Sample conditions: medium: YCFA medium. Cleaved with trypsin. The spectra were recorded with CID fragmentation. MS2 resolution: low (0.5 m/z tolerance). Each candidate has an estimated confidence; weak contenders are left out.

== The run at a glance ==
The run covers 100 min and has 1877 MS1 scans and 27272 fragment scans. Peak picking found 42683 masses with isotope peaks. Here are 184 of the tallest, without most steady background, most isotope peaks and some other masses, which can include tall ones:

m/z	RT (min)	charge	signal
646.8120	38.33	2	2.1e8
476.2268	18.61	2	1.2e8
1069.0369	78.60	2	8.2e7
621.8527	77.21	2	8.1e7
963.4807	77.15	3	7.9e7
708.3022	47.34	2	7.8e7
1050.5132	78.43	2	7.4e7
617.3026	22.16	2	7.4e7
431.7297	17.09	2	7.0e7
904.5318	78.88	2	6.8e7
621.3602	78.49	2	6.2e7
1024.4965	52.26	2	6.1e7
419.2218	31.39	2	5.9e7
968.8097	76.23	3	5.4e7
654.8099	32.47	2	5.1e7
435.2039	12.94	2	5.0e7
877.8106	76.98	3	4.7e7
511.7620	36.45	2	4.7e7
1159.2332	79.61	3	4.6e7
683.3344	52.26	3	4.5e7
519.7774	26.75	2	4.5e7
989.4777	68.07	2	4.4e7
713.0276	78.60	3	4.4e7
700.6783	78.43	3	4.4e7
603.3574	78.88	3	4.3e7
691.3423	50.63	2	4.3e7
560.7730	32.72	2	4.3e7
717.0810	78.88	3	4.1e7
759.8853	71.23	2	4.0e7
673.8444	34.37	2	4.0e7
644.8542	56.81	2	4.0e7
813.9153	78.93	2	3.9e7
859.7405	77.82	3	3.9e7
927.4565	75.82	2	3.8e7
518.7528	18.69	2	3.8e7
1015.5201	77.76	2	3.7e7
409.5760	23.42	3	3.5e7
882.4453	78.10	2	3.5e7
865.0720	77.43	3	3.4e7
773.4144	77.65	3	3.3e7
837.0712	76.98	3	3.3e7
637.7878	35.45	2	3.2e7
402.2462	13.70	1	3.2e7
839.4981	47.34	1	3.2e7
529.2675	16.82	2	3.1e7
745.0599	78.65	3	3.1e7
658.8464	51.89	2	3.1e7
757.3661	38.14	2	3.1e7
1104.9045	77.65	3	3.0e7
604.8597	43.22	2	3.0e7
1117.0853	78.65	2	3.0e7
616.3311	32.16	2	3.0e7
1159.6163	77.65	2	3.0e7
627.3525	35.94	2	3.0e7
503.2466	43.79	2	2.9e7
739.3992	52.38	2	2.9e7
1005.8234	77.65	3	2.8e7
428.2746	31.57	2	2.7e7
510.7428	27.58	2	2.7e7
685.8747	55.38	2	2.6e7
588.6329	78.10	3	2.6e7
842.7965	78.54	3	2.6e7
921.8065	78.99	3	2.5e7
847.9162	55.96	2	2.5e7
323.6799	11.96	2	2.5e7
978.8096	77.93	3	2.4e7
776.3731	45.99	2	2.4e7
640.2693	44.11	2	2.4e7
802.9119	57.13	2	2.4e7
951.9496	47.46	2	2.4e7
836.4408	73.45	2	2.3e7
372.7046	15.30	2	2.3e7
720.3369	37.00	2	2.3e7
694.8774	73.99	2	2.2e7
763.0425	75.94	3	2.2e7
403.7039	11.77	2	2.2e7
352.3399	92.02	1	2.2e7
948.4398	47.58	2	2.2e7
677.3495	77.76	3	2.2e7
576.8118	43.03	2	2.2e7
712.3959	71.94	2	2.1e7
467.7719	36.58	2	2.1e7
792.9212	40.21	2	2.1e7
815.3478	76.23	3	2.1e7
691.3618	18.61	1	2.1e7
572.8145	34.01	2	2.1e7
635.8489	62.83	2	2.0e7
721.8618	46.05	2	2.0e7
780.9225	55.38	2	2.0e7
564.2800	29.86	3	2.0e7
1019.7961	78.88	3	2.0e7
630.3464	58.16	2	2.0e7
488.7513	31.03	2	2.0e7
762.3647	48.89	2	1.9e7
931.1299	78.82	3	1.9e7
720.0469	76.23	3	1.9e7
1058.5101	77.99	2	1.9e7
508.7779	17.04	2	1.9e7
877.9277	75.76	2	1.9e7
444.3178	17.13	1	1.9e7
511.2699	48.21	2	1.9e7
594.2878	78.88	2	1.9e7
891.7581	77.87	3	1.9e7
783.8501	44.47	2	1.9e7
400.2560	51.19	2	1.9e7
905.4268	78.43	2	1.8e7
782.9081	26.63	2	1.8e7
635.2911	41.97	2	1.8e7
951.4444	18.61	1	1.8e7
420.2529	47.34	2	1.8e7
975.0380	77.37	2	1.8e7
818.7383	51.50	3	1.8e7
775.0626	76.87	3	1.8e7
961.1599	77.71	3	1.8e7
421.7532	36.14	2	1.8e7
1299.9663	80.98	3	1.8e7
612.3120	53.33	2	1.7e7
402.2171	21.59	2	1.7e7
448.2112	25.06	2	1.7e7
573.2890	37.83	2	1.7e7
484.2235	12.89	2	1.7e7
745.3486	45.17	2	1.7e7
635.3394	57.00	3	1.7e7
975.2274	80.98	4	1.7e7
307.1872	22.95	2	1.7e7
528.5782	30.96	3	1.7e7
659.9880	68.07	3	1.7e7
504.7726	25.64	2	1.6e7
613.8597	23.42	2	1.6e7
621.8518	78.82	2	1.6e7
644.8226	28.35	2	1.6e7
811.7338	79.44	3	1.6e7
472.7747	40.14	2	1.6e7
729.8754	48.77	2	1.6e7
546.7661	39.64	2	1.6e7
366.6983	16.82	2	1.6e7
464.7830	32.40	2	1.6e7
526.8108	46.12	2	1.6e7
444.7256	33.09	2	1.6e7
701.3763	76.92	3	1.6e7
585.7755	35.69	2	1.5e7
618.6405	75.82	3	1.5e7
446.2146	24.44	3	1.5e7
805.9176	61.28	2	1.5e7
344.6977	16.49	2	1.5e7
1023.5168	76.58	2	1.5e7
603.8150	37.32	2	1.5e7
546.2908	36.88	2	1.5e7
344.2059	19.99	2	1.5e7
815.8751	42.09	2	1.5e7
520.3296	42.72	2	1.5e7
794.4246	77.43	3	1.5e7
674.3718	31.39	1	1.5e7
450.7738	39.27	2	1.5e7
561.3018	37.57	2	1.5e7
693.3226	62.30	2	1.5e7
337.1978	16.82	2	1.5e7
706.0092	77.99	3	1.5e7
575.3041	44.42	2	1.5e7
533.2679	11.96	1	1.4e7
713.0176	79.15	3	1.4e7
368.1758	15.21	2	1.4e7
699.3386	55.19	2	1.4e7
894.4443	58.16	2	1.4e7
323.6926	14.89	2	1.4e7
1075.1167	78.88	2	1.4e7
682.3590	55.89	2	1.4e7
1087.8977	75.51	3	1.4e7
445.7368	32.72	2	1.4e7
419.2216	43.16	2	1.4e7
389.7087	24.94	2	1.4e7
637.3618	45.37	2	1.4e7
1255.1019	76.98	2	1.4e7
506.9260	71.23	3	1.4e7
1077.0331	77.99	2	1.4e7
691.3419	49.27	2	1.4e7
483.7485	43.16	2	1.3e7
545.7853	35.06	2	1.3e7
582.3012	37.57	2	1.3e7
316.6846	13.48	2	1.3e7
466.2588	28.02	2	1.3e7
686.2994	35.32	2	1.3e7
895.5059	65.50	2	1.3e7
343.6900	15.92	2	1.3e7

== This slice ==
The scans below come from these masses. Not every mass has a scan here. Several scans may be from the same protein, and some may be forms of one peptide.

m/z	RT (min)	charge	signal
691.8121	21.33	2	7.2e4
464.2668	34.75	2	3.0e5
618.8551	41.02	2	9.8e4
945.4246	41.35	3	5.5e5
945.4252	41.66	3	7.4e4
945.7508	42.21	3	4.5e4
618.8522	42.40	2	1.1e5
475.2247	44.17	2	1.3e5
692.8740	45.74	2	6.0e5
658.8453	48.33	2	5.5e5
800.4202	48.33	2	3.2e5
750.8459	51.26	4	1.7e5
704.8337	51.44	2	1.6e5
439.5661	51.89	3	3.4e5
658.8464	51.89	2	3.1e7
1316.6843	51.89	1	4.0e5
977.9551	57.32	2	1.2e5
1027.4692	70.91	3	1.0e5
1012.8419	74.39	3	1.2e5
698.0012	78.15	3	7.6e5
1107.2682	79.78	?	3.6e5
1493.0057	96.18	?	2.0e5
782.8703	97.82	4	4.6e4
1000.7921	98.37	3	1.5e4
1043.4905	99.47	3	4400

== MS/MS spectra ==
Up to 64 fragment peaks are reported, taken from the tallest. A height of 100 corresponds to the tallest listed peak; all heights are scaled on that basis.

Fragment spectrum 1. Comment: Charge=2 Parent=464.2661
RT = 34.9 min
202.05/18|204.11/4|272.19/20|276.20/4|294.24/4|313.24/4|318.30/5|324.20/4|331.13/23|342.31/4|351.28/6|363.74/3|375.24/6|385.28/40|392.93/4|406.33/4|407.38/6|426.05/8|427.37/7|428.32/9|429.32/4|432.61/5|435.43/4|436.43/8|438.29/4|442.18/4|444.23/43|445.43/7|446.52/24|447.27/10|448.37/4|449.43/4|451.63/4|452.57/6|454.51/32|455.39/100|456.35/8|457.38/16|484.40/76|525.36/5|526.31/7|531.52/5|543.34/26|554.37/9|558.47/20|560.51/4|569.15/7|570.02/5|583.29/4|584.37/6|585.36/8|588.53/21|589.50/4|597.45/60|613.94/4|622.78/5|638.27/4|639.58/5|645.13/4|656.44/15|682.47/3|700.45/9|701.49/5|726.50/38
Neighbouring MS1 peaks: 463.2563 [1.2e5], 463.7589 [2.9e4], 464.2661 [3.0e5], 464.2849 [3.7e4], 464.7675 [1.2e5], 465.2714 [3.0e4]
Putative IDs: {"NSEIVLPR": "almost certain"}
Protein: Chromosomal replication initiator protein DnaA (dnaA, A0A1M6C5L5, Butyrivibrio fibrisolvens)
Marked peaks:
272.19  y2
385.28  y3
484.40  y4
597.45  y5
726.50  y6
202.05  b2
331.13  b3
444.23  b4
543.34  b5
656.44  b6
525.36  b5-18
526.31  b5-17
455.39  p-18(2+)
445.43  b4+i

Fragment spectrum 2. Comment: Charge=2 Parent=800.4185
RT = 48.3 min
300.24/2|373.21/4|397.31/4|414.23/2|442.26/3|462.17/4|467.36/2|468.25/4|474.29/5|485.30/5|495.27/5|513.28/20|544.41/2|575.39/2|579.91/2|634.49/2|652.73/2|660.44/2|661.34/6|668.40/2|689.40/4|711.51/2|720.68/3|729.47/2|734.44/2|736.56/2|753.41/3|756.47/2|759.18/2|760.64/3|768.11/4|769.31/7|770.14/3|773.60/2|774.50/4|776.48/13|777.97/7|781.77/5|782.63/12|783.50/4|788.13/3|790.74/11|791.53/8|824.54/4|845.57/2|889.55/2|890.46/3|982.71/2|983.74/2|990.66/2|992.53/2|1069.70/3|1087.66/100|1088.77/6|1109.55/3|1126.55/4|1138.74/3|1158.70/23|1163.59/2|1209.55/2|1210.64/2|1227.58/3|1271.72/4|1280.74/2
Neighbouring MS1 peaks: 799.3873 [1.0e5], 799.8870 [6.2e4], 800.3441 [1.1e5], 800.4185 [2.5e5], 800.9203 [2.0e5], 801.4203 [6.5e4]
Putative IDs: {"AAGELAPTLSNISAER": "almost certain"}
Protein: tRNA nucleotidyltransferase (CCA-adding enzyme) (SAMN02745229_02832, A0A1M5ZZ30, Butyrivibrio fibrisolvens)
Marked peaks:
462.17  y4
575.39  y5
689.40  y6
776.48  y7
1087.66  y10
544.41  y10(2+)
1158.70  y11
579.91  y11(2+)
1271.72  y12
442.26  b5
513.28  b6
711.51  b8
824.54  b9
1138.74  b12
1069.70  y10-18
495.27  b6-18
485.30  a6
1088.77  y10+i

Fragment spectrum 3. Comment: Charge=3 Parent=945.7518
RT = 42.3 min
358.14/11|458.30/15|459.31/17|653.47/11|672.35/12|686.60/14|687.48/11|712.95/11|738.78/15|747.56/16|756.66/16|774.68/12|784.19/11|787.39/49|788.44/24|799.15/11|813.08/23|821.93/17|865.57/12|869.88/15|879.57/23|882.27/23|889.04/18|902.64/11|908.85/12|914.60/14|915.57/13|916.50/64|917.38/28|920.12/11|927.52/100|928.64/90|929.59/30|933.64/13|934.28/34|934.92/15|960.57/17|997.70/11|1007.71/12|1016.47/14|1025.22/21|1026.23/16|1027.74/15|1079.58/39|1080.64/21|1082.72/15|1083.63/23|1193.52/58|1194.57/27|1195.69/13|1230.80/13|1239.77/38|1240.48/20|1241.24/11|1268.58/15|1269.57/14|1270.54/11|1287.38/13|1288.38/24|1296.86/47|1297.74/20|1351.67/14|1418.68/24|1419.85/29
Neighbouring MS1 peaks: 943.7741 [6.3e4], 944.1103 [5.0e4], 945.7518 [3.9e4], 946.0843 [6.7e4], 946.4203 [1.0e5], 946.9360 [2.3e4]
Putative IDs: {"TSDFDSEKETQSSSLNYEN(+0.98)SNLNPK": "more likely than not", "TSDFDSEKETQSSSLNYENSN(+0.98)LNPK": "less likely"}
The fragments leave the site open.
Protein: Chromosomal replication initiator protein DnaA (dnaA, A0A1M6C5L5, Butyrivibrio fibrisolvens)
Marked peaks for the leading candidate:
358.14  y3
672.35  y6
787.39  y7
916.50  y8
1079.58  y9
1193.52  y10
1027.74  y18(2+)
1268.58  b11
821.93  b15(2+)
960.57  b17(2+)
1025.22  b18(2+)
1082.72  b19(2+)
1239.77  b22(2+)
1296.86  b23(2+)
712.95  b13-18(2+)
813.08  b15-18(2+)
788.44  y7+i
917.38  y8+i
1080.64  y9+i
1194.57  y10+i
1269.57  b11+i

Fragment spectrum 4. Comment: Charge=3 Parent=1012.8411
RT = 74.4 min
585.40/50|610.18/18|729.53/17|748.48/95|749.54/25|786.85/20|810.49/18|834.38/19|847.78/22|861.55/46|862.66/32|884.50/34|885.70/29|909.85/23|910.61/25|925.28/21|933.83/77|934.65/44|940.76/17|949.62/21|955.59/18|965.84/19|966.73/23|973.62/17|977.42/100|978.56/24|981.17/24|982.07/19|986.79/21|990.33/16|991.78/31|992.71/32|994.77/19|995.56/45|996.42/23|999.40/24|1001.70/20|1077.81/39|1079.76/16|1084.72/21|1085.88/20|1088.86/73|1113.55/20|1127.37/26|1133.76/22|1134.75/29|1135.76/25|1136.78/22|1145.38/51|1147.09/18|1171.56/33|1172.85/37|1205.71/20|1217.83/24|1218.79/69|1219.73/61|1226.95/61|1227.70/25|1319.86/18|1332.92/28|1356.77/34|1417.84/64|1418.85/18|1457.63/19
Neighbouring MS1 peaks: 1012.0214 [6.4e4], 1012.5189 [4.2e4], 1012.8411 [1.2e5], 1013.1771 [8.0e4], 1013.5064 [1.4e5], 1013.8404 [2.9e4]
Putative IDs: {"FAHSASLAVAESPGESYNPLFLYGGPGLGK": "highly likely"}
Protein: Chromosomal replication initiator protein DnaA (dnaA, A0A1M6C5L5, Butyrivibrio fibrisolvens)
Marked peaks:
585.40  y7
748.48  y8
861.55  y9
1218.79  y12
933.83  y18(2+)
977.42  y19(2+)
884.50  b9
955.59  b10
1084.72  b11
1171.56  b12
909.85  b18(2+)
1088.86  b21(2+)
1145.38  b22(2+)
1226.95  b23(2+)
949.62  b19-18(2+)
1079.76  b21-18(2+)
1217.83  b23-18(2+)
749.54  y8+i
862.66  y9+i
1219.73  y12+i

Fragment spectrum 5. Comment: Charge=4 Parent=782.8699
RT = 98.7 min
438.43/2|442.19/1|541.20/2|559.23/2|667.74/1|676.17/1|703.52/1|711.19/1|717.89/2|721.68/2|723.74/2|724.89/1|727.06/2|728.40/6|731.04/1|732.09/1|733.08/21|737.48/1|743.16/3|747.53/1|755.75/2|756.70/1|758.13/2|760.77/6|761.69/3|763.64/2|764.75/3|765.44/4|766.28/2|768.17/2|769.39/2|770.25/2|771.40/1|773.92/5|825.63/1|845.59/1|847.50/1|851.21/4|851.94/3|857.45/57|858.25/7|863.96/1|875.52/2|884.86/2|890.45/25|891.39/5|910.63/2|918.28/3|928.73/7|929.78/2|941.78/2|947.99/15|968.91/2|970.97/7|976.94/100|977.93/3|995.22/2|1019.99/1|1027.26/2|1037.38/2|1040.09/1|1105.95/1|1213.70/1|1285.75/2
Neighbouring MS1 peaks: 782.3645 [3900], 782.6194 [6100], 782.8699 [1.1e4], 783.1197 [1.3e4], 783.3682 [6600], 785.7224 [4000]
Putative IDs: {"AESGDVPVYHHTGAVEQSSSVDGDETLGRK isolated at M+1": "more likely than not", "AESGDVPVYHHTGAVEQ(+0.98)SSSVDGDETLGRK": "less likely"}
The 1 Da shift has two readings: isotope or deamidation.
Protein: PTS system, fructose-specific IIC component (SAMN02745229_00588, A0A1M5TQ28, Butyrivibrio fibrisolvens)
Marked peaks for the leading candidate:
928.73  y26(3+)
559.23  b6
760.77  b15(2+)
541.20  b6-18
857.45  y24(3+) or y8-18
890.45  y25(3+) or a9

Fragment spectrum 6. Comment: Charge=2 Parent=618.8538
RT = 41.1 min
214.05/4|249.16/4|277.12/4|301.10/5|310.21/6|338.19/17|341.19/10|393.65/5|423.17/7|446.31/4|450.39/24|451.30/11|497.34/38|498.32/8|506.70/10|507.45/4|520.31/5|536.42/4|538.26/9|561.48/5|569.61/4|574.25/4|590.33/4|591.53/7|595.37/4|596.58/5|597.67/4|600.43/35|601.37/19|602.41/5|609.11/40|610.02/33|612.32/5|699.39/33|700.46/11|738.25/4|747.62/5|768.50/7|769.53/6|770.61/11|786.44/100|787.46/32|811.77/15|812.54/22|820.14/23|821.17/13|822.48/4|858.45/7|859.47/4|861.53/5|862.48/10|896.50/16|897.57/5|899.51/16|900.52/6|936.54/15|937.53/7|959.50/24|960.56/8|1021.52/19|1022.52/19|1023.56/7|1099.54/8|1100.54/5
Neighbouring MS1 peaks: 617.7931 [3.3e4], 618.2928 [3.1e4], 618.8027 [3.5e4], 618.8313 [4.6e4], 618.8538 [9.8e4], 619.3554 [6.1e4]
Putative IDs: {"(-17.03)-QIILSSDRPPK": "almost certain"}
Protein: Chromosomal replication initiator protein DnaA (dnaA, A0A1M6C5L5, Butyrivibrio fibrisolvens)
Marked peaks:
341.19  y3
497.34  y4
612.32  y5
699.39  y6
786.44  y7
899.51  y8
450.39  y8(2+)
506.70  y9(2+)
338.19  b3
451.30  b4
538.26  b5
896.50  b8
595.37  y5-17
768.50  y7-18
520.31  b5-18
310.21  a3
498.32  y4+i
700.46  y6+i
787.46  y7+i
897.57  b8+i
900.52  y8+i

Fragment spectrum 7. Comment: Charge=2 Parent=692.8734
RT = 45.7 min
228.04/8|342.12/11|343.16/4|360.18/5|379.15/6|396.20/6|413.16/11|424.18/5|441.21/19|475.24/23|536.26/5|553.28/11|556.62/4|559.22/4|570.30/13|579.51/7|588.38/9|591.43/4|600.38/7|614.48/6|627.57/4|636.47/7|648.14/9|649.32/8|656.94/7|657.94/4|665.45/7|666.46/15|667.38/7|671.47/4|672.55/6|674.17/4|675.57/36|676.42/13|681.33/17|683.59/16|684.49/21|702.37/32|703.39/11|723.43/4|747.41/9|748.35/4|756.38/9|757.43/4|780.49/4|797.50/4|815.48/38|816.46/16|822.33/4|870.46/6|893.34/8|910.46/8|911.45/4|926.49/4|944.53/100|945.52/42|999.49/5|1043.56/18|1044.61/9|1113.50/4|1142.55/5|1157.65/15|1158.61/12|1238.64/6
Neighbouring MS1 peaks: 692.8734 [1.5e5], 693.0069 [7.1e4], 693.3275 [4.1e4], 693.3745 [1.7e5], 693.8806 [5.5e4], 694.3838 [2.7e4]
Putative IDs: {"LNNVEINIDNVK": "almost certain"}
Protein: Chromosomal replication initiator protein DnaA (dnaA, A0A1M6C5L5, Butyrivibrio fibrisolvens)
Marked peaks:
360.18  y3
475.24  y4
588.38  y5
702.37  y6
815.48  y7
944.53  y8
1043.56  y9
1157.65  y10
579.51  y10(2+)
636.47  y11(2+)
342.12  b3
441.21  b4
570.30  b5
910.46  b8
1238.64  b11
926.49  y8-18
424.18  b4-17
553.28  b5-17
665.45  b6-18
666.46  b6-17
780.49  b7-17
667.38  b6-17+i
703.39  y6+i
816.46  y7+i
911.45  b8+i
945.52  y8+i
1044.61  y9+i
1158.61  y10+i

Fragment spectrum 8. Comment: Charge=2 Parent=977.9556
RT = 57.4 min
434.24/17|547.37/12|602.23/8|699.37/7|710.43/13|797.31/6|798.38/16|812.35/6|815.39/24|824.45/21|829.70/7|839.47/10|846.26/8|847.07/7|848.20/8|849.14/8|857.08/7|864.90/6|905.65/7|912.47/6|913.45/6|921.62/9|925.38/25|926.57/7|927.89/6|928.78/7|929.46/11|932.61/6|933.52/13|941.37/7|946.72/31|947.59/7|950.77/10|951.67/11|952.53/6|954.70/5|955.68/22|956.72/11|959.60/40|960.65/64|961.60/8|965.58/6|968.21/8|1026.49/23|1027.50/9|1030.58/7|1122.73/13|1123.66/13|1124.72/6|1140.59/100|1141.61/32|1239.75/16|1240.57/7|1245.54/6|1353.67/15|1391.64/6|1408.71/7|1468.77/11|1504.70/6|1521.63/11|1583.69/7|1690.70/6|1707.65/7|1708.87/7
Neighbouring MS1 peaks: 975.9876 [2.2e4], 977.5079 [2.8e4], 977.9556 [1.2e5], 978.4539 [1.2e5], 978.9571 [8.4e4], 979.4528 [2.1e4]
Putative IDs: {"LEEDDNVNTTNYLWTK": "almost certain"}
Protein: Dolichyl-phosphate-mannose-protein mannosyltransferase (SAMN02745229_02871, A0A1M6A3T1, Butyrivibrio fibrisolvens)
Marked peaks:
434.24  y3
547.37  y4
710.43  y5
824.45  y6
925.38  y7
1026.49  y8
1140.59  y9
1239.75  y10
1353.67  y11
1468.77  y12
1583.69  y13
857.08  y14(2+)
921.62  y15(2+)
602.23  b5
815.39  b7
929.46  b8
1030.58  b9
1245.54  b11
1408.71  b12
1521.63  b13
1707.65  b14
1123.66  y9-17
699.37  b6-17
797.31  b7-18
798.38  b7-17
1391.64  b12-17
1504.70  b13-17
1690.70  b14-17
926.57  y7+i
1027.50  y8+i
1124.72  y9-17+i
1141.61  y9+i
1240.57  y10+i

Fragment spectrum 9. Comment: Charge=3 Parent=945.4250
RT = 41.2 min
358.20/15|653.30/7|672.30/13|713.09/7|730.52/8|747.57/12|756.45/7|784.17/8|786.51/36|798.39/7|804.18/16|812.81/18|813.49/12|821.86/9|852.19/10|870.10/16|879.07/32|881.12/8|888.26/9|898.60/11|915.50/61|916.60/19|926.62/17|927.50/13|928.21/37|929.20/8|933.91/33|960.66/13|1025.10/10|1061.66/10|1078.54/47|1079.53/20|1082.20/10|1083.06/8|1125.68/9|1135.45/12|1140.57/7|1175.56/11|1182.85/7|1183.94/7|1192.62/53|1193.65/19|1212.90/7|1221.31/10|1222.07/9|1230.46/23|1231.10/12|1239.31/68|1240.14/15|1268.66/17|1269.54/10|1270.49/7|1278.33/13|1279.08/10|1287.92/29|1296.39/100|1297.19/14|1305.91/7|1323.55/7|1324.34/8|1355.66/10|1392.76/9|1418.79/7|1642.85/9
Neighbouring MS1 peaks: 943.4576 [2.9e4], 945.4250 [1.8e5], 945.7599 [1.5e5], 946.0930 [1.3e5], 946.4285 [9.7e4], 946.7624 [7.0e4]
Putative IDs: {"TSDFDSEKETQSSSLNYENSNLNPK": "almost certain"}
Protein: Chromosomal replication initiator protein DnaA (dnaA, A0A1M6C5L5, Butyrivibrio fibrisolvens)
Marked peaks:
358.20  y3
672.30  y6
786.51  y7
915.50  y8
1078.54  y9
1192.62  y10
1392.76  y12
784.17  y14(2+)
898.60  y16(2+)
1135.45  y20(2+)
1323.55  y23(2+)
653.30  b6
1140.57  b10
1268.66  b11
1355.66  b12
1642.85  b15
821.86  b15(2+)
879.07  b16(2+)
960.66  b17(2+)
1025.10  b18(2+)
1082.20  b19(2+)
1125.68  b20(2+)
1182.85  b21(2+)
1239.31  b22(2+)
1296.39  b23(2+)
1175.56  y10-17
713.09  b13-18(2+)
756.45  b14-18(2+)
812.81  b15-18(2+)
870.10  b16-18(2+)
916.60  y8+i
1079.53  y9+i
1193.65  y10+i
1269.54  b11+i

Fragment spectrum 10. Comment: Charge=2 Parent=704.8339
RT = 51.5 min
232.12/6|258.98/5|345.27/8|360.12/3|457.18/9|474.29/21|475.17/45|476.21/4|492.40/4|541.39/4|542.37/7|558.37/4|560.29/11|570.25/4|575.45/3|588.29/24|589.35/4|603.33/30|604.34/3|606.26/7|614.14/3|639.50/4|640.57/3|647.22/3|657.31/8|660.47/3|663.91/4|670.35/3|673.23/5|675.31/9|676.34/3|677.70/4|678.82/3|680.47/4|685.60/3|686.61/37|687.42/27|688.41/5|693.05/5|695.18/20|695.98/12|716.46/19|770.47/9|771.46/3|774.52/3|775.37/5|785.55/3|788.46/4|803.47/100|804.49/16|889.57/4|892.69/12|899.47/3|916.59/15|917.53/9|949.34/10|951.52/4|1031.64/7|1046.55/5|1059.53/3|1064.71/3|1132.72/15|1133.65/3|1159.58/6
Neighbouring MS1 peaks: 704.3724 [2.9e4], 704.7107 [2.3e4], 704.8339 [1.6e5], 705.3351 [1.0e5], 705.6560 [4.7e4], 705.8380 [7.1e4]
Putative IDs: {"EM(+15.99)TDISLEEIGR": "almost certain"}
Protein: Chromosomal replication initiator protein DnaA (dnaA, A0A1M6C5L5, Butyrivibrio fibrisolvens)
Marked peaks:
232.12  y2
345.27  y3
474.29  y4
603.33  y5
716.46  y6
803.47  y7
916.59  y8
1031.64  y9
1132.72  y10
606.26  b5
785.55  y7-18
899.47  y8-17
360.12  b3-18
475.17  b4-18
588.29  b5-18
675.31  b6-18
788.46  b7-18
1046.55  b9-18
1159.58  b10-18
589.35  b5-18+i
604.34  y5+i
676.34  b6-18+i
804.49  y7+i
917.53  y8+i
1133.65  y10+i

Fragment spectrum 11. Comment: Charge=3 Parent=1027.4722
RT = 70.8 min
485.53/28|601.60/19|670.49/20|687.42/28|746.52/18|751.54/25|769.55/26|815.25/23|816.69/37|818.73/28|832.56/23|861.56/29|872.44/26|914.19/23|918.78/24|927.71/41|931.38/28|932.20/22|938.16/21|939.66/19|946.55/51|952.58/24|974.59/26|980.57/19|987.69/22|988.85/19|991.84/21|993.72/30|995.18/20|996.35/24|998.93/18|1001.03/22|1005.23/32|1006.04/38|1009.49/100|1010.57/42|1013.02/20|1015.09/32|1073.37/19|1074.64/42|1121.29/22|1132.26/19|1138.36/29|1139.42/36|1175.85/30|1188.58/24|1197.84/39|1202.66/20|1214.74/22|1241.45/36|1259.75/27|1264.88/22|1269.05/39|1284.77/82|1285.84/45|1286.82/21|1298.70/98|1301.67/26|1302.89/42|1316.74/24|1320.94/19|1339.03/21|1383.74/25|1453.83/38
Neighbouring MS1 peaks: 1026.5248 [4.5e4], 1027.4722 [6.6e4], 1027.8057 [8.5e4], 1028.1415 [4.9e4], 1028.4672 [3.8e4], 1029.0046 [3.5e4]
Putative IDs: {"AAYVFGTGM(+15.99)LATAQDYMAQGAQMSDPNVR": "more likely than not", "AAYVFGTGMLATAQDYM(+15.99)AQGAQMSDPNVR": "less likely"}
The fragments leave the site open.
Protein: PTS system, fructose-specific IIC component (SAMN02745229_00588, A0A1M5TQ28, Butyrivibrio fibrisolvens)
Marked peaks for the leading candidate:
485.53  y4
687.42  y6
946.55  y8
1074.64  y10
1202.66  y11
1339.03  y25(2+)
1132.26  b22(2+)
1197.84  b23(2+)
1241.45  b24(2+)
1298.70  b25(2+)
1453.83  b28(2+)
670.49  y6-17
1009.49  b10-18
995.18  b19-18(2+)
1188.58  b23-18(2+)
1010.57  b10-18+i

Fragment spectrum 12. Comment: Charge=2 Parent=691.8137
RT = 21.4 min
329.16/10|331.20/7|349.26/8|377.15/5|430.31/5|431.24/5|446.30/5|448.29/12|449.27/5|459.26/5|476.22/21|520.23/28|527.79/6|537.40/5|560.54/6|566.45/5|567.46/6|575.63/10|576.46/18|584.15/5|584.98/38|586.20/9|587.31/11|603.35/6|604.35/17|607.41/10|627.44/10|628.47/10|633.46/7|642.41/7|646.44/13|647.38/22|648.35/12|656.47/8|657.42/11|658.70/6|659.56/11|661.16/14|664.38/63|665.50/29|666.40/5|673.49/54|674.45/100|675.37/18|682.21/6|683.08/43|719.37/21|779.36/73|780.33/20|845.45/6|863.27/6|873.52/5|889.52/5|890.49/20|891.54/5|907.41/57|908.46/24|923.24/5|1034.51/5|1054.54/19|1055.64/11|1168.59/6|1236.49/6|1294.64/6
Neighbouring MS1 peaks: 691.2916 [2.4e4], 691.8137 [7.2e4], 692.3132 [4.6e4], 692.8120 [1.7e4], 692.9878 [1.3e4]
Putative IDs: {"VDNFQN(+0.98)GSGNTTK": "almost certain"}
Protein: Dolichyl-phosphate-mannose-protein mannosyltransferase (SAMN02745229_02871, A0A1M6A3T1, Butyrivibrio fibrisolvens)
Marked peaks:
349.26  y3
520.23  y5
607.41  y6
664.38  y7
779.36  y8
907.41  y9
1054.54  y10
527.79  y10(2+)
1168.59  y11
584.98  y11(2+)
642.41  y12(2+)
329.16  b3
476.22  b4
604.35  b5
719.37  b6
863.27  b8
1034.51  b10
1236.49  b12
331.20  y3-18
446.30  y4-17
647.38  y7-17
889.52  y9-18
890.49  y9-17
459.26  b4-17
587.31  b5-17
845.45  b8-18
448.29  a4
683.08  p-18(2+)
648.35  y7-17+i
665.50  y7+i
780.33  y8+i
891.54  y9-17+i
908.46  y9+i
1055.64  y10+i

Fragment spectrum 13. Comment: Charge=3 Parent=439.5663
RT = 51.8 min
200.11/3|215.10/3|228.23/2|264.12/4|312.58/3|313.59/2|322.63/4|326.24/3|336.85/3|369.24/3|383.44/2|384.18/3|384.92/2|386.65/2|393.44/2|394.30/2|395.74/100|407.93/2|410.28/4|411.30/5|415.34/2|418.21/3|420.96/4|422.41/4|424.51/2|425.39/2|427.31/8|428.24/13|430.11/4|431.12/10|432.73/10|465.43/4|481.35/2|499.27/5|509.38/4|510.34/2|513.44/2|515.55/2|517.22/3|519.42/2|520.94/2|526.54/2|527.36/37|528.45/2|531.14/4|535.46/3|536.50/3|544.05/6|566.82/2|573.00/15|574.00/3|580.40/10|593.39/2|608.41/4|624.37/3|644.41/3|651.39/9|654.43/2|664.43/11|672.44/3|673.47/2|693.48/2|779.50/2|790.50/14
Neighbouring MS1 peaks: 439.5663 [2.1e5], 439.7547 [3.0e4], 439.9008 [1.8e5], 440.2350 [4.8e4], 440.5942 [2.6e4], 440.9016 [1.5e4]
Putative IDs: {"LAGDAVPLDGFNK": "almost certain"}
Protein: PTS system, fructose-specific IIC component (SAMN02745229_00588, A0A1M5TQ28, Butyrivibrio fibrisolvens)
Marked peaks:
465.43  y4
580.40  y5
693.48  y6
790.50  y7
395.74  y7(2+)
566.82  y11(2+)
428.24  b5
527.36  b6
624.37  b7
369.24  b8(2+)
410.28  b5-18
509.38  b6-18
510.34  b6-18+i
528.45  b6+i

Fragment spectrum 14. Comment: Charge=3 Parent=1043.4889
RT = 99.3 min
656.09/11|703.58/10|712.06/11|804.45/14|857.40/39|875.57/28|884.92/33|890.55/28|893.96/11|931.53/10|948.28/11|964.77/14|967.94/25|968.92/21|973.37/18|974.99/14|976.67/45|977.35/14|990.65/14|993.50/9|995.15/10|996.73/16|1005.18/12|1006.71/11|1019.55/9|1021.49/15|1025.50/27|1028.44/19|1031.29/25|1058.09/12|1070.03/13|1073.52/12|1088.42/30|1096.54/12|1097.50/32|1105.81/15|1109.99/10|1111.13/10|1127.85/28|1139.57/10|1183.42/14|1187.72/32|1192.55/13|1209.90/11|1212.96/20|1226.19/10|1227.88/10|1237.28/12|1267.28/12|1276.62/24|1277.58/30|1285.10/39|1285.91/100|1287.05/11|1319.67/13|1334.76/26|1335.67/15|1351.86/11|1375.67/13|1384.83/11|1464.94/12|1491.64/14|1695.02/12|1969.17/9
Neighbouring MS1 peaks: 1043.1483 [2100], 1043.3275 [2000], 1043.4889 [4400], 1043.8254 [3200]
Putative IDs: {"AESGDVPVYHHTGAVEQSSSVDGDETLGRK isolated at M+1": "about even", "AESGDVPVYHHTGAVEQ(+0.98)SSSVDGDETLGRK": "less likely"}
The 1 Da shift has two readings: isotope or deamidation.
Protein: PTS system, fructose-specific IIC component (SAMN02745229_00588, A0A1M5TQ28, Butyrivibrio fibrisolvens), if the peptide is right
Marked peaks for the leading candidate:
703.58  y6
875.57  y8
990.65  y9
804.45  y15(2+)
1105.81  y21(2+)
1285.10  y24(2+)
857.40  y24(3+)
1334.76  y25(2+)
656.09  b7
1192.55  b11
1212.96  b24(2+)
1277.58  b25(2+)
1384.83  b27(2+)
1491.64  b29(2+)
973.37  y9-17
1375.67  b27-18(2+)
976.67  b19(2+) or y28(3+)

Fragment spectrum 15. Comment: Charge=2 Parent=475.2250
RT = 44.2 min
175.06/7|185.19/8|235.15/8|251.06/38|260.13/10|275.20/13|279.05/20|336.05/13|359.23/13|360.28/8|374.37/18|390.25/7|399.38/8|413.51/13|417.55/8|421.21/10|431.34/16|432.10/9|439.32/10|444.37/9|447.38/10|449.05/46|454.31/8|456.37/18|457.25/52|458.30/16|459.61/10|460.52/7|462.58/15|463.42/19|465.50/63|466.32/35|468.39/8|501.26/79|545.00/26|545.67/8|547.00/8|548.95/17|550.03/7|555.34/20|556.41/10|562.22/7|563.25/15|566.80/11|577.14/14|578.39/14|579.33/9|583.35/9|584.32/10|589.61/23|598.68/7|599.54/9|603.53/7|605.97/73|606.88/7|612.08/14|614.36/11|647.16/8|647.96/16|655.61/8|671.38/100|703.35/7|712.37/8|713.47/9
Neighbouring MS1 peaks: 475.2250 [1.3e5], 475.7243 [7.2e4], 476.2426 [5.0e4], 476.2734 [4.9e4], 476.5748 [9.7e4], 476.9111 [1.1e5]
Putative IDs: {"DYGIYYR": "almost certain"}
Protein: Dolichyl-phosphate-mannose-protein mannosyltransferase (SAMN02745229_02871, A0A1M6A3T1, Butyrivibrio fibrisolvens)
Marked peaks:
175.06  y1
501.26  y3
614.36  y4
671.38  y5
279.05  b2
336.05  b3
449.05  b4
612.08  b5
251.06  a2

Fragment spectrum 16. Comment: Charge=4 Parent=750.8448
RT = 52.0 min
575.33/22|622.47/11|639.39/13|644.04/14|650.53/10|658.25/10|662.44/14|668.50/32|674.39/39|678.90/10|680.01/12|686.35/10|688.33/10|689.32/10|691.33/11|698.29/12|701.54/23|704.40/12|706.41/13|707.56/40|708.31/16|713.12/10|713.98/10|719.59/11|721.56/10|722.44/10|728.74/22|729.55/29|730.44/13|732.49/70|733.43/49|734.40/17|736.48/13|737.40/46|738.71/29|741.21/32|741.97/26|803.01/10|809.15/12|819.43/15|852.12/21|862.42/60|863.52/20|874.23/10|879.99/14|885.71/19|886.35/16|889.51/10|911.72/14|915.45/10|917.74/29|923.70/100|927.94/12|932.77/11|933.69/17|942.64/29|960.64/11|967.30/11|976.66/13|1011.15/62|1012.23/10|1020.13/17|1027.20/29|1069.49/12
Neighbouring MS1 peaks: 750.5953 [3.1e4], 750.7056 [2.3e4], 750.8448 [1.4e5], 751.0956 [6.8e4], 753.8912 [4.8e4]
Putative IDs: unknown

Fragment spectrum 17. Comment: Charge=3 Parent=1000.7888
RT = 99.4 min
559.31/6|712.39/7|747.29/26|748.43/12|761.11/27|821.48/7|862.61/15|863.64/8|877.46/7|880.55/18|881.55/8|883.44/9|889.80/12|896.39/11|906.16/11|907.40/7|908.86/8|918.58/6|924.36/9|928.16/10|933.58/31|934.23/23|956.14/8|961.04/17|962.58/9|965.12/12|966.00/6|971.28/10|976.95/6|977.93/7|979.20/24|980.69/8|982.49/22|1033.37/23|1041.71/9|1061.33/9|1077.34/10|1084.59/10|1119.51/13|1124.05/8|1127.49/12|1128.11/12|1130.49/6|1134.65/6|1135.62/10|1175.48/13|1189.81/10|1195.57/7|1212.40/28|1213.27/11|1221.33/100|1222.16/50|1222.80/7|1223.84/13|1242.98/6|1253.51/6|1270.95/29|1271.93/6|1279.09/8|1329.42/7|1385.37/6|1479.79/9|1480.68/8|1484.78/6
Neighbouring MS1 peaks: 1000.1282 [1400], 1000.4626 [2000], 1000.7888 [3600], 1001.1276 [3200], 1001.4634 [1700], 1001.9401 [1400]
Putative IDs: {"AESGDVPVYHHTGAVEQ(+0.98)SSSVDGDETLGR": "more likely than not"}
Protein: PTS system, fructose-specific IIC component (SAMN02745229_00588, A0A1M5TQ28, Butyrivibrio fibrisolvens), if the peptide is right
Marked peaks:
747.29  y7
961.04  y9
1041.71  y20(2+)
1221.33  y23(2+)
1270.95  y24(2+)
934.23  y27(3+)
761.11  b15(2+)
889.80  b17(2+)
933.58  b18(2+)
1127.49  b22(2+)
924.36  b18-18(2+)
748.43  y7+i

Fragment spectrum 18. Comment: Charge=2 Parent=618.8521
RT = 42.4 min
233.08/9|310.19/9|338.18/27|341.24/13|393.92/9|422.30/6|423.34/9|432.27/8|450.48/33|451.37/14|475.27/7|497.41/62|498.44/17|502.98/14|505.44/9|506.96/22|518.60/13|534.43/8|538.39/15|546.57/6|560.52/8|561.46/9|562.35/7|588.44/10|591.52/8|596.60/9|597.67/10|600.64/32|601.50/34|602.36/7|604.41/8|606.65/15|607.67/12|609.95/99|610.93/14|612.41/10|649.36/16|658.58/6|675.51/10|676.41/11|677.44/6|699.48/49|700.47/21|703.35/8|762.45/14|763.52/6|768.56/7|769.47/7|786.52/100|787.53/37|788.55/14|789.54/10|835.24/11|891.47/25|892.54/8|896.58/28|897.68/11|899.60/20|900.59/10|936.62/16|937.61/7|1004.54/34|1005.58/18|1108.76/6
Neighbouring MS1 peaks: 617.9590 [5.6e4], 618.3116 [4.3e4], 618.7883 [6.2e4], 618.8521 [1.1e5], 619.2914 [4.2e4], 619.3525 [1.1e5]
Same precursor as scan 6. The peaks in common include scan 6's y3, y4, y5, y6, y7, y8, y8(2+) and y9(2+).
Putative IDs: {"(-17.03)-QIILSSDRPPK": "almost certain"}
Protein: Chromosomal replication initiator protein DnaA (dnaA, A0A1M6C5L5, Butyrivibrio fibrisolvens)
Marked peaks:
341.24  y3
497.41  y4
612.41  y5
699.48  y6
786.52  y7
393.92  y7(2+)
899.60  y8
450.48  y8(2+)
506.96  y9(2+)
338.18  b3
451.37  b4
538.39  b5
896.58  b8
768.56  y7-18
769.47  y7-17
1108.76  y10-17
423.34  a4
609.95  p-18(2+)
498.44  y4+i
700.47  y6+i
787.53  y7+i
897.68  b8+i
900.59  y8+i

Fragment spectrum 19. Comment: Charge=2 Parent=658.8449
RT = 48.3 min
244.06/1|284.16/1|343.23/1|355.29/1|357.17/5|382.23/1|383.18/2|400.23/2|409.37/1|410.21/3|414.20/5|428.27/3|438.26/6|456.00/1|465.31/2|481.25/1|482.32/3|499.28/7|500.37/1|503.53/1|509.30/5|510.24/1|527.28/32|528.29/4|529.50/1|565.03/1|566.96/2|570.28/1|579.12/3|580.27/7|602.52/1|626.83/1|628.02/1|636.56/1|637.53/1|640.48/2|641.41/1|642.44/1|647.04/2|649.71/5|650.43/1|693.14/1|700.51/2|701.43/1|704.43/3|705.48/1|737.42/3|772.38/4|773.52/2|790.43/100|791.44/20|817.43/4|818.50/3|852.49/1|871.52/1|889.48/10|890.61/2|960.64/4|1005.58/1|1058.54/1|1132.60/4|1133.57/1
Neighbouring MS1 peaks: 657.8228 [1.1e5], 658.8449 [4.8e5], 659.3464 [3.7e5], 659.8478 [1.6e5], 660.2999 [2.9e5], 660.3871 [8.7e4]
The same neutral mass as scan 13, in a different charge state, but 4 min earlier. Shared peaks include that scan's b5, b6, y4, y5, y7 and y11(2+).
Putative IDs: {"LAGDAVPLDGFNK": "almost certain"}
Protein: PTS system, fructose-specific IIC component (SAMN02745229_00588, A0A1M5TQ28, Butyrivibrio fibrisolvens)
Marked peaks:
465.31  y4
580.27  y5
790.43  y7
889.48  y8
960.64  y9
1132.60  y11
566.96  y11(2+)
357.17  b4
428.27  b5
527.28  b6
737.42  b8
772.38  y7-18
410.21  b5-18
509.30  b6-18
499.28  a6
510.24  b6-18+i
528.29  b6+i
773.52  y7-18+i
791.44  y7+i
890.61  y8+i
1133.57  y11+i

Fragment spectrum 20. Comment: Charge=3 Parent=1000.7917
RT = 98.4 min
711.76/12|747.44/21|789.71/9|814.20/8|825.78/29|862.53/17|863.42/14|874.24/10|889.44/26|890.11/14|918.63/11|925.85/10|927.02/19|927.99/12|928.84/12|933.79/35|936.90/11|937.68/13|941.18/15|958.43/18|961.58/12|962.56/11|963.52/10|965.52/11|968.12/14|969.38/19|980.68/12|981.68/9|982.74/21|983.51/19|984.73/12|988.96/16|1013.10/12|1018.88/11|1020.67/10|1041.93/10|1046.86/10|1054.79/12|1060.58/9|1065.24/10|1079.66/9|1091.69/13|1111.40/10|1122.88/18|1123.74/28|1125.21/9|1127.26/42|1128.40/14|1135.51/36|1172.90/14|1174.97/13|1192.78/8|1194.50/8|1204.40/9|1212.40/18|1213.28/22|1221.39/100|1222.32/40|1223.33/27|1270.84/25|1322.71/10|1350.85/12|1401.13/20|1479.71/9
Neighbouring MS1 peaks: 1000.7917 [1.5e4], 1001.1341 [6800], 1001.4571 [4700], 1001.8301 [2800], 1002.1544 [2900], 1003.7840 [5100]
Putative IDs: {"AESGDVPVYHHTGAVEQSSSVDGDETLGR isolated at M+1": "highly likely"}
Protein: PTS system, fructose-specific IIC component (SAMN02745229_00588, A0A1M5TQ28, Butyrivibrio fibrisolvens)
Marked peaks:
747.44  y7
862.53  y8
961.58  y9
1135.51  y11
1479.71  y14
1172.90  y22(2+)
1221.39  y23(2+)
1270.84  y24(2+)
933.79  y27(3+)
889.44  b17(2+)
1127.26  b22(2+)
1213.28  b24(2+)
825.78  y16(2+) or b16(2+)

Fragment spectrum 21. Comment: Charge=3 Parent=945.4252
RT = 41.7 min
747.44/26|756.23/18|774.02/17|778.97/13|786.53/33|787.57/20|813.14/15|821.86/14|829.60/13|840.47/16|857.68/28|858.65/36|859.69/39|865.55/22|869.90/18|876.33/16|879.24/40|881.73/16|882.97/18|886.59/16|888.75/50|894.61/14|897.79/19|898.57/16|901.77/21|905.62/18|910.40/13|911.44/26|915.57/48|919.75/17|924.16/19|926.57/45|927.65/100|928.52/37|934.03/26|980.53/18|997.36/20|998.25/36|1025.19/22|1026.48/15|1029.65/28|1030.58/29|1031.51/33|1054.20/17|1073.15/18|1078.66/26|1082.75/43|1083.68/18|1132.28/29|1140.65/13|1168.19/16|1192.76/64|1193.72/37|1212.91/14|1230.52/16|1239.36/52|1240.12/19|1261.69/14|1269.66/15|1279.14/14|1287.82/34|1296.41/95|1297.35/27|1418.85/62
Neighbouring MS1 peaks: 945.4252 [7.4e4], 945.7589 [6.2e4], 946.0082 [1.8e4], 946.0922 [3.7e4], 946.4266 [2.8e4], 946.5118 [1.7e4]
Same precursor as scan 9 and at about the same time. Recurring here: that scan's b15(2+), b16(2+), b18(2+), b22(2+), b23(2+), y7, y8 and y9.
Putative IDs: {"TSDFDSEKETQSSSLNYENSNLNPK": "highly likely"}
Protein: Chromosomal replication initiator protein DnaA (dnaA, A0A1M6C5L5, Butyrivibrio fibrisolvens)
Marked peaks:
786.53  y7
915.57  y8
1078.66  y9
910.40  b8
1140.65  b10
821.86  b15(2+)
879.24  b16(2+)
1025.19  b18(2+)
1239.36  b22(2+)
1296.41  b23(2+)
1192.76  y10 or y21(2+)
787.57  y7+i

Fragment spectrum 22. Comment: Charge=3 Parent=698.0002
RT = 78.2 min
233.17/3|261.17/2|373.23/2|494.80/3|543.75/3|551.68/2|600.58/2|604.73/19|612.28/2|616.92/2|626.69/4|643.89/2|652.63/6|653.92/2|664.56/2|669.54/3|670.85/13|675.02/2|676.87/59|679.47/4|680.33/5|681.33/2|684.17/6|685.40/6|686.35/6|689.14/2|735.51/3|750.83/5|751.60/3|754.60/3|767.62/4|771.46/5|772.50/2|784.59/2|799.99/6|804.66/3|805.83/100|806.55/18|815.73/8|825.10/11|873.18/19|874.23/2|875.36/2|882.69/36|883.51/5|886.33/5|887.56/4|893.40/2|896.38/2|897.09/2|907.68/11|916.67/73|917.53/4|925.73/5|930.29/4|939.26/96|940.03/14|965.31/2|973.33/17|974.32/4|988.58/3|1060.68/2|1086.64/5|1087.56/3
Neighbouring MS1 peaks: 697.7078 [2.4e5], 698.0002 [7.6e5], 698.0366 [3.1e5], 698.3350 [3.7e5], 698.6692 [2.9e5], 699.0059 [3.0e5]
Putative IDs: {"M(+15.99)LSDEITSILSDSWDHVK": "almost certain"}
Protein: Chromosomal replication initiator protein DnaA (dnaA, A0A1M6C5L5, Butyrivibrio fibrisolvens)
Marked peaks:
684.17  y5
771.46  y6
886.33  y7
543.75  y9(2+)
643.89  y11(2+)
750.83  y13(2+)
815.73  y14(2+)
873.18  y15(2+)
916.67  y16(2+)
261.17  b2
893.40  b8
875.36  b8-18
806.55  y14-18(2+) or b7
907.68  y16-18(2+) or y16-17(2+)
973.33  y8 or b17(2+)
772.50  y6+i

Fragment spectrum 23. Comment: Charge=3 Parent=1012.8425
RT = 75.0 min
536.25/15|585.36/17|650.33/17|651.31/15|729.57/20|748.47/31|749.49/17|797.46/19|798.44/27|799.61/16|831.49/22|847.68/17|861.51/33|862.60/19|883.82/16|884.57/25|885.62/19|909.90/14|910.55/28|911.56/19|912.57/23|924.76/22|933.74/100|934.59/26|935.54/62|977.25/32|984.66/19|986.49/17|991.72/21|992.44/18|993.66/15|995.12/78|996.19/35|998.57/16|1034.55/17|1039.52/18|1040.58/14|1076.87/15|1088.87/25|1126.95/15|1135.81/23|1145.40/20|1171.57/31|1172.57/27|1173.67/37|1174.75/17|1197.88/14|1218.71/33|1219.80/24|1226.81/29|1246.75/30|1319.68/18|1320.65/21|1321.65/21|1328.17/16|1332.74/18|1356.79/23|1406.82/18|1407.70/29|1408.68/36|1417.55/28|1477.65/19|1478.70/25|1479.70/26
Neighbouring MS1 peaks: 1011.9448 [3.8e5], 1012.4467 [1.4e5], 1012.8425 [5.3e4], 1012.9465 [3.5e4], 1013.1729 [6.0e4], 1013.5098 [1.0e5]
Same precursor as scan 4. Recurring here: that scan's b22(2+), b23(2+), y7, y8, y9, y12, y18(2+) and y19(2+).
Putative IDs: {"FAHSASLAVAESPGESYNPLFLYGGPGLGK": "highly likely"}
Protein: Chromosomal replication initiator protein DnaA (dnaA, A0A1M6C5L5, Butyrivibrio fibrisolvens)
Marked peaks:
585.36  y7
748.47  y8
861.51  y9
1218.71  y12
1332.74  y13
933.74  y18(2+)
977.25  y19(2+)
884.57  b9
1171.57  b12
909.90  b18(2+)
1088.87  b21(2+)
1145.40  b22(2+)
1226.81  b23(2+)
1417.55  b28(2+)
1408.68  b28-18(2+) or b28-17(2+)
749.49  y8+i
862.60  y9+i
1172.57  b12+i
1219.80  y12+i

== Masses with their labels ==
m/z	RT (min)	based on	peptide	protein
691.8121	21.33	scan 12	VDNFQN(+0.98)GSGNTTK	Dolichyl-phosphate-mannose-protein mannosyltransferase (A0A1M6A3T1)
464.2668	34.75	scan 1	NSEIVLPR	dnaA
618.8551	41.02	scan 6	(-17.03)-QIILSSDRPPK	dnaA
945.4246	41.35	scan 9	TSDFDSEKETQSSSLNYENSNLNPK	dnaA
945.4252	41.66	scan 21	TSDFDSEKETQSSSLNYENSNLNPK	dnaA
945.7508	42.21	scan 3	TSDFDSEKETQSSSLNYEN(+0.98)SNLNPK (site uncertain)	dnaA
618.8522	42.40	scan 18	(-17.03)-QIILSSDRPPK	dnaA
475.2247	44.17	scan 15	DYGIYYR	Dolichyl-phosphate-mannose-protein mannosyltransferase (A0A1M6A3T1)
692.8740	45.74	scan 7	LNNVEINIDNVK	dnaA
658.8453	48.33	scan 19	LAGDAVPLDGFNK	PTS system, fructose-specific IIC component (A0A1M5TQ28)
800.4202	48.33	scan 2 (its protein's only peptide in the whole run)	AAGELAPTLSNISAER	tRNA nucleotidyltransferase (CCA-adding enzyme) (A0A1M5ZZ30) (rests on one peptide)
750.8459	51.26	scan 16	unlabelled	-
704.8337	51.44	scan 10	EM(+15.99)TDISLEEIGR	dnaA
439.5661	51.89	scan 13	LAGDAVPLDGFNK	PTS system, fructose-specific IIC component (A0A1M5TQ28)
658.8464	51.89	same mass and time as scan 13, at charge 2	LAGDAVPLDGFNK	PTS system, fructose-specific IIC component (A0A1M5TQ28)
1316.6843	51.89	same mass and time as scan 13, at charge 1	LAGDAVPLDGFNK	PTS system, fructose-specific IIC component (A0A1M5TQ28)
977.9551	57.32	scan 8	LEEDDNVNTTNYLWTK	Dolichyl-phosphate-mannose-protein mannosyltransferase (A0A1M6A3T1)
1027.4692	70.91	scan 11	AAYVFGTGM(+15.99)LATAQDYMAQGAQMSDPNVR (site uncertain)	PTS system, fructose-specific IIC component (A0A1M5TQ28)
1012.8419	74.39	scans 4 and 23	FAHSASLAVAESPGESYNPLFLYGGPGLGK	dnaA
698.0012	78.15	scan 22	M(+15.99)LSDEITSILSDSWDHVK	dnaA
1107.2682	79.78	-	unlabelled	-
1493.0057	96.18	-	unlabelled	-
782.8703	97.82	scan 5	AESGDVPVYHHTGAVEQSSSVDGDETLGRK isolated at M+1 (uncertain)	PTS system, fructose-specific IIC component (A0A1M5TQ28)
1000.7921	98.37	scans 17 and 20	AESGDVPVYHHTGAVEQSSSVDGDETLGR isolated at M+1	PTS system, fructose-specific IIC component (A0A1M5TQ28)
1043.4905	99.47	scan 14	AESGDVPVYHHTGAVEQSSSVDGDETLGRK isolated at M+1 (uncertain)	PTS system, fructose-specific IIC component (A0A1M5TQ28), if the peptide is right

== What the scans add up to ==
- Scans 1, 3, 4, 6, 7, 9, 10, 18, 21, 22 and 23: 7 peptides of Chromosomal replication initiator protein DnaA (dnaA, A0A1M6C5L5, Butyrivibrio fibrisolvens). These scans cover residues 1-18, 101-125, 139-168, 256-266, 342-353, 394-401 and 410-421 of its 463 residues.
- Scans 5, 11, 13, 19 and 20: 4 peptides of PTS system, fructose-specific IIC component (SAMN02745229_00588, A0A1M5TQ28, Butyrivibrio fibrisolvens). These scans cover residues 264-293, 404-416 and 532-560 of its 689 residues. Scans 14 and 17 may belong here too.
- Scans 8, 12 and 15: 3 peptides of Dolichyl-phosphate-mannose-protein mannosyltransferase (SAMN02745229_02871, A0A1M6A3T1, Butyrivibrio fibrisolvens). These scans cover residues 357-369, 531-537 and 542-557 of its 566 residues.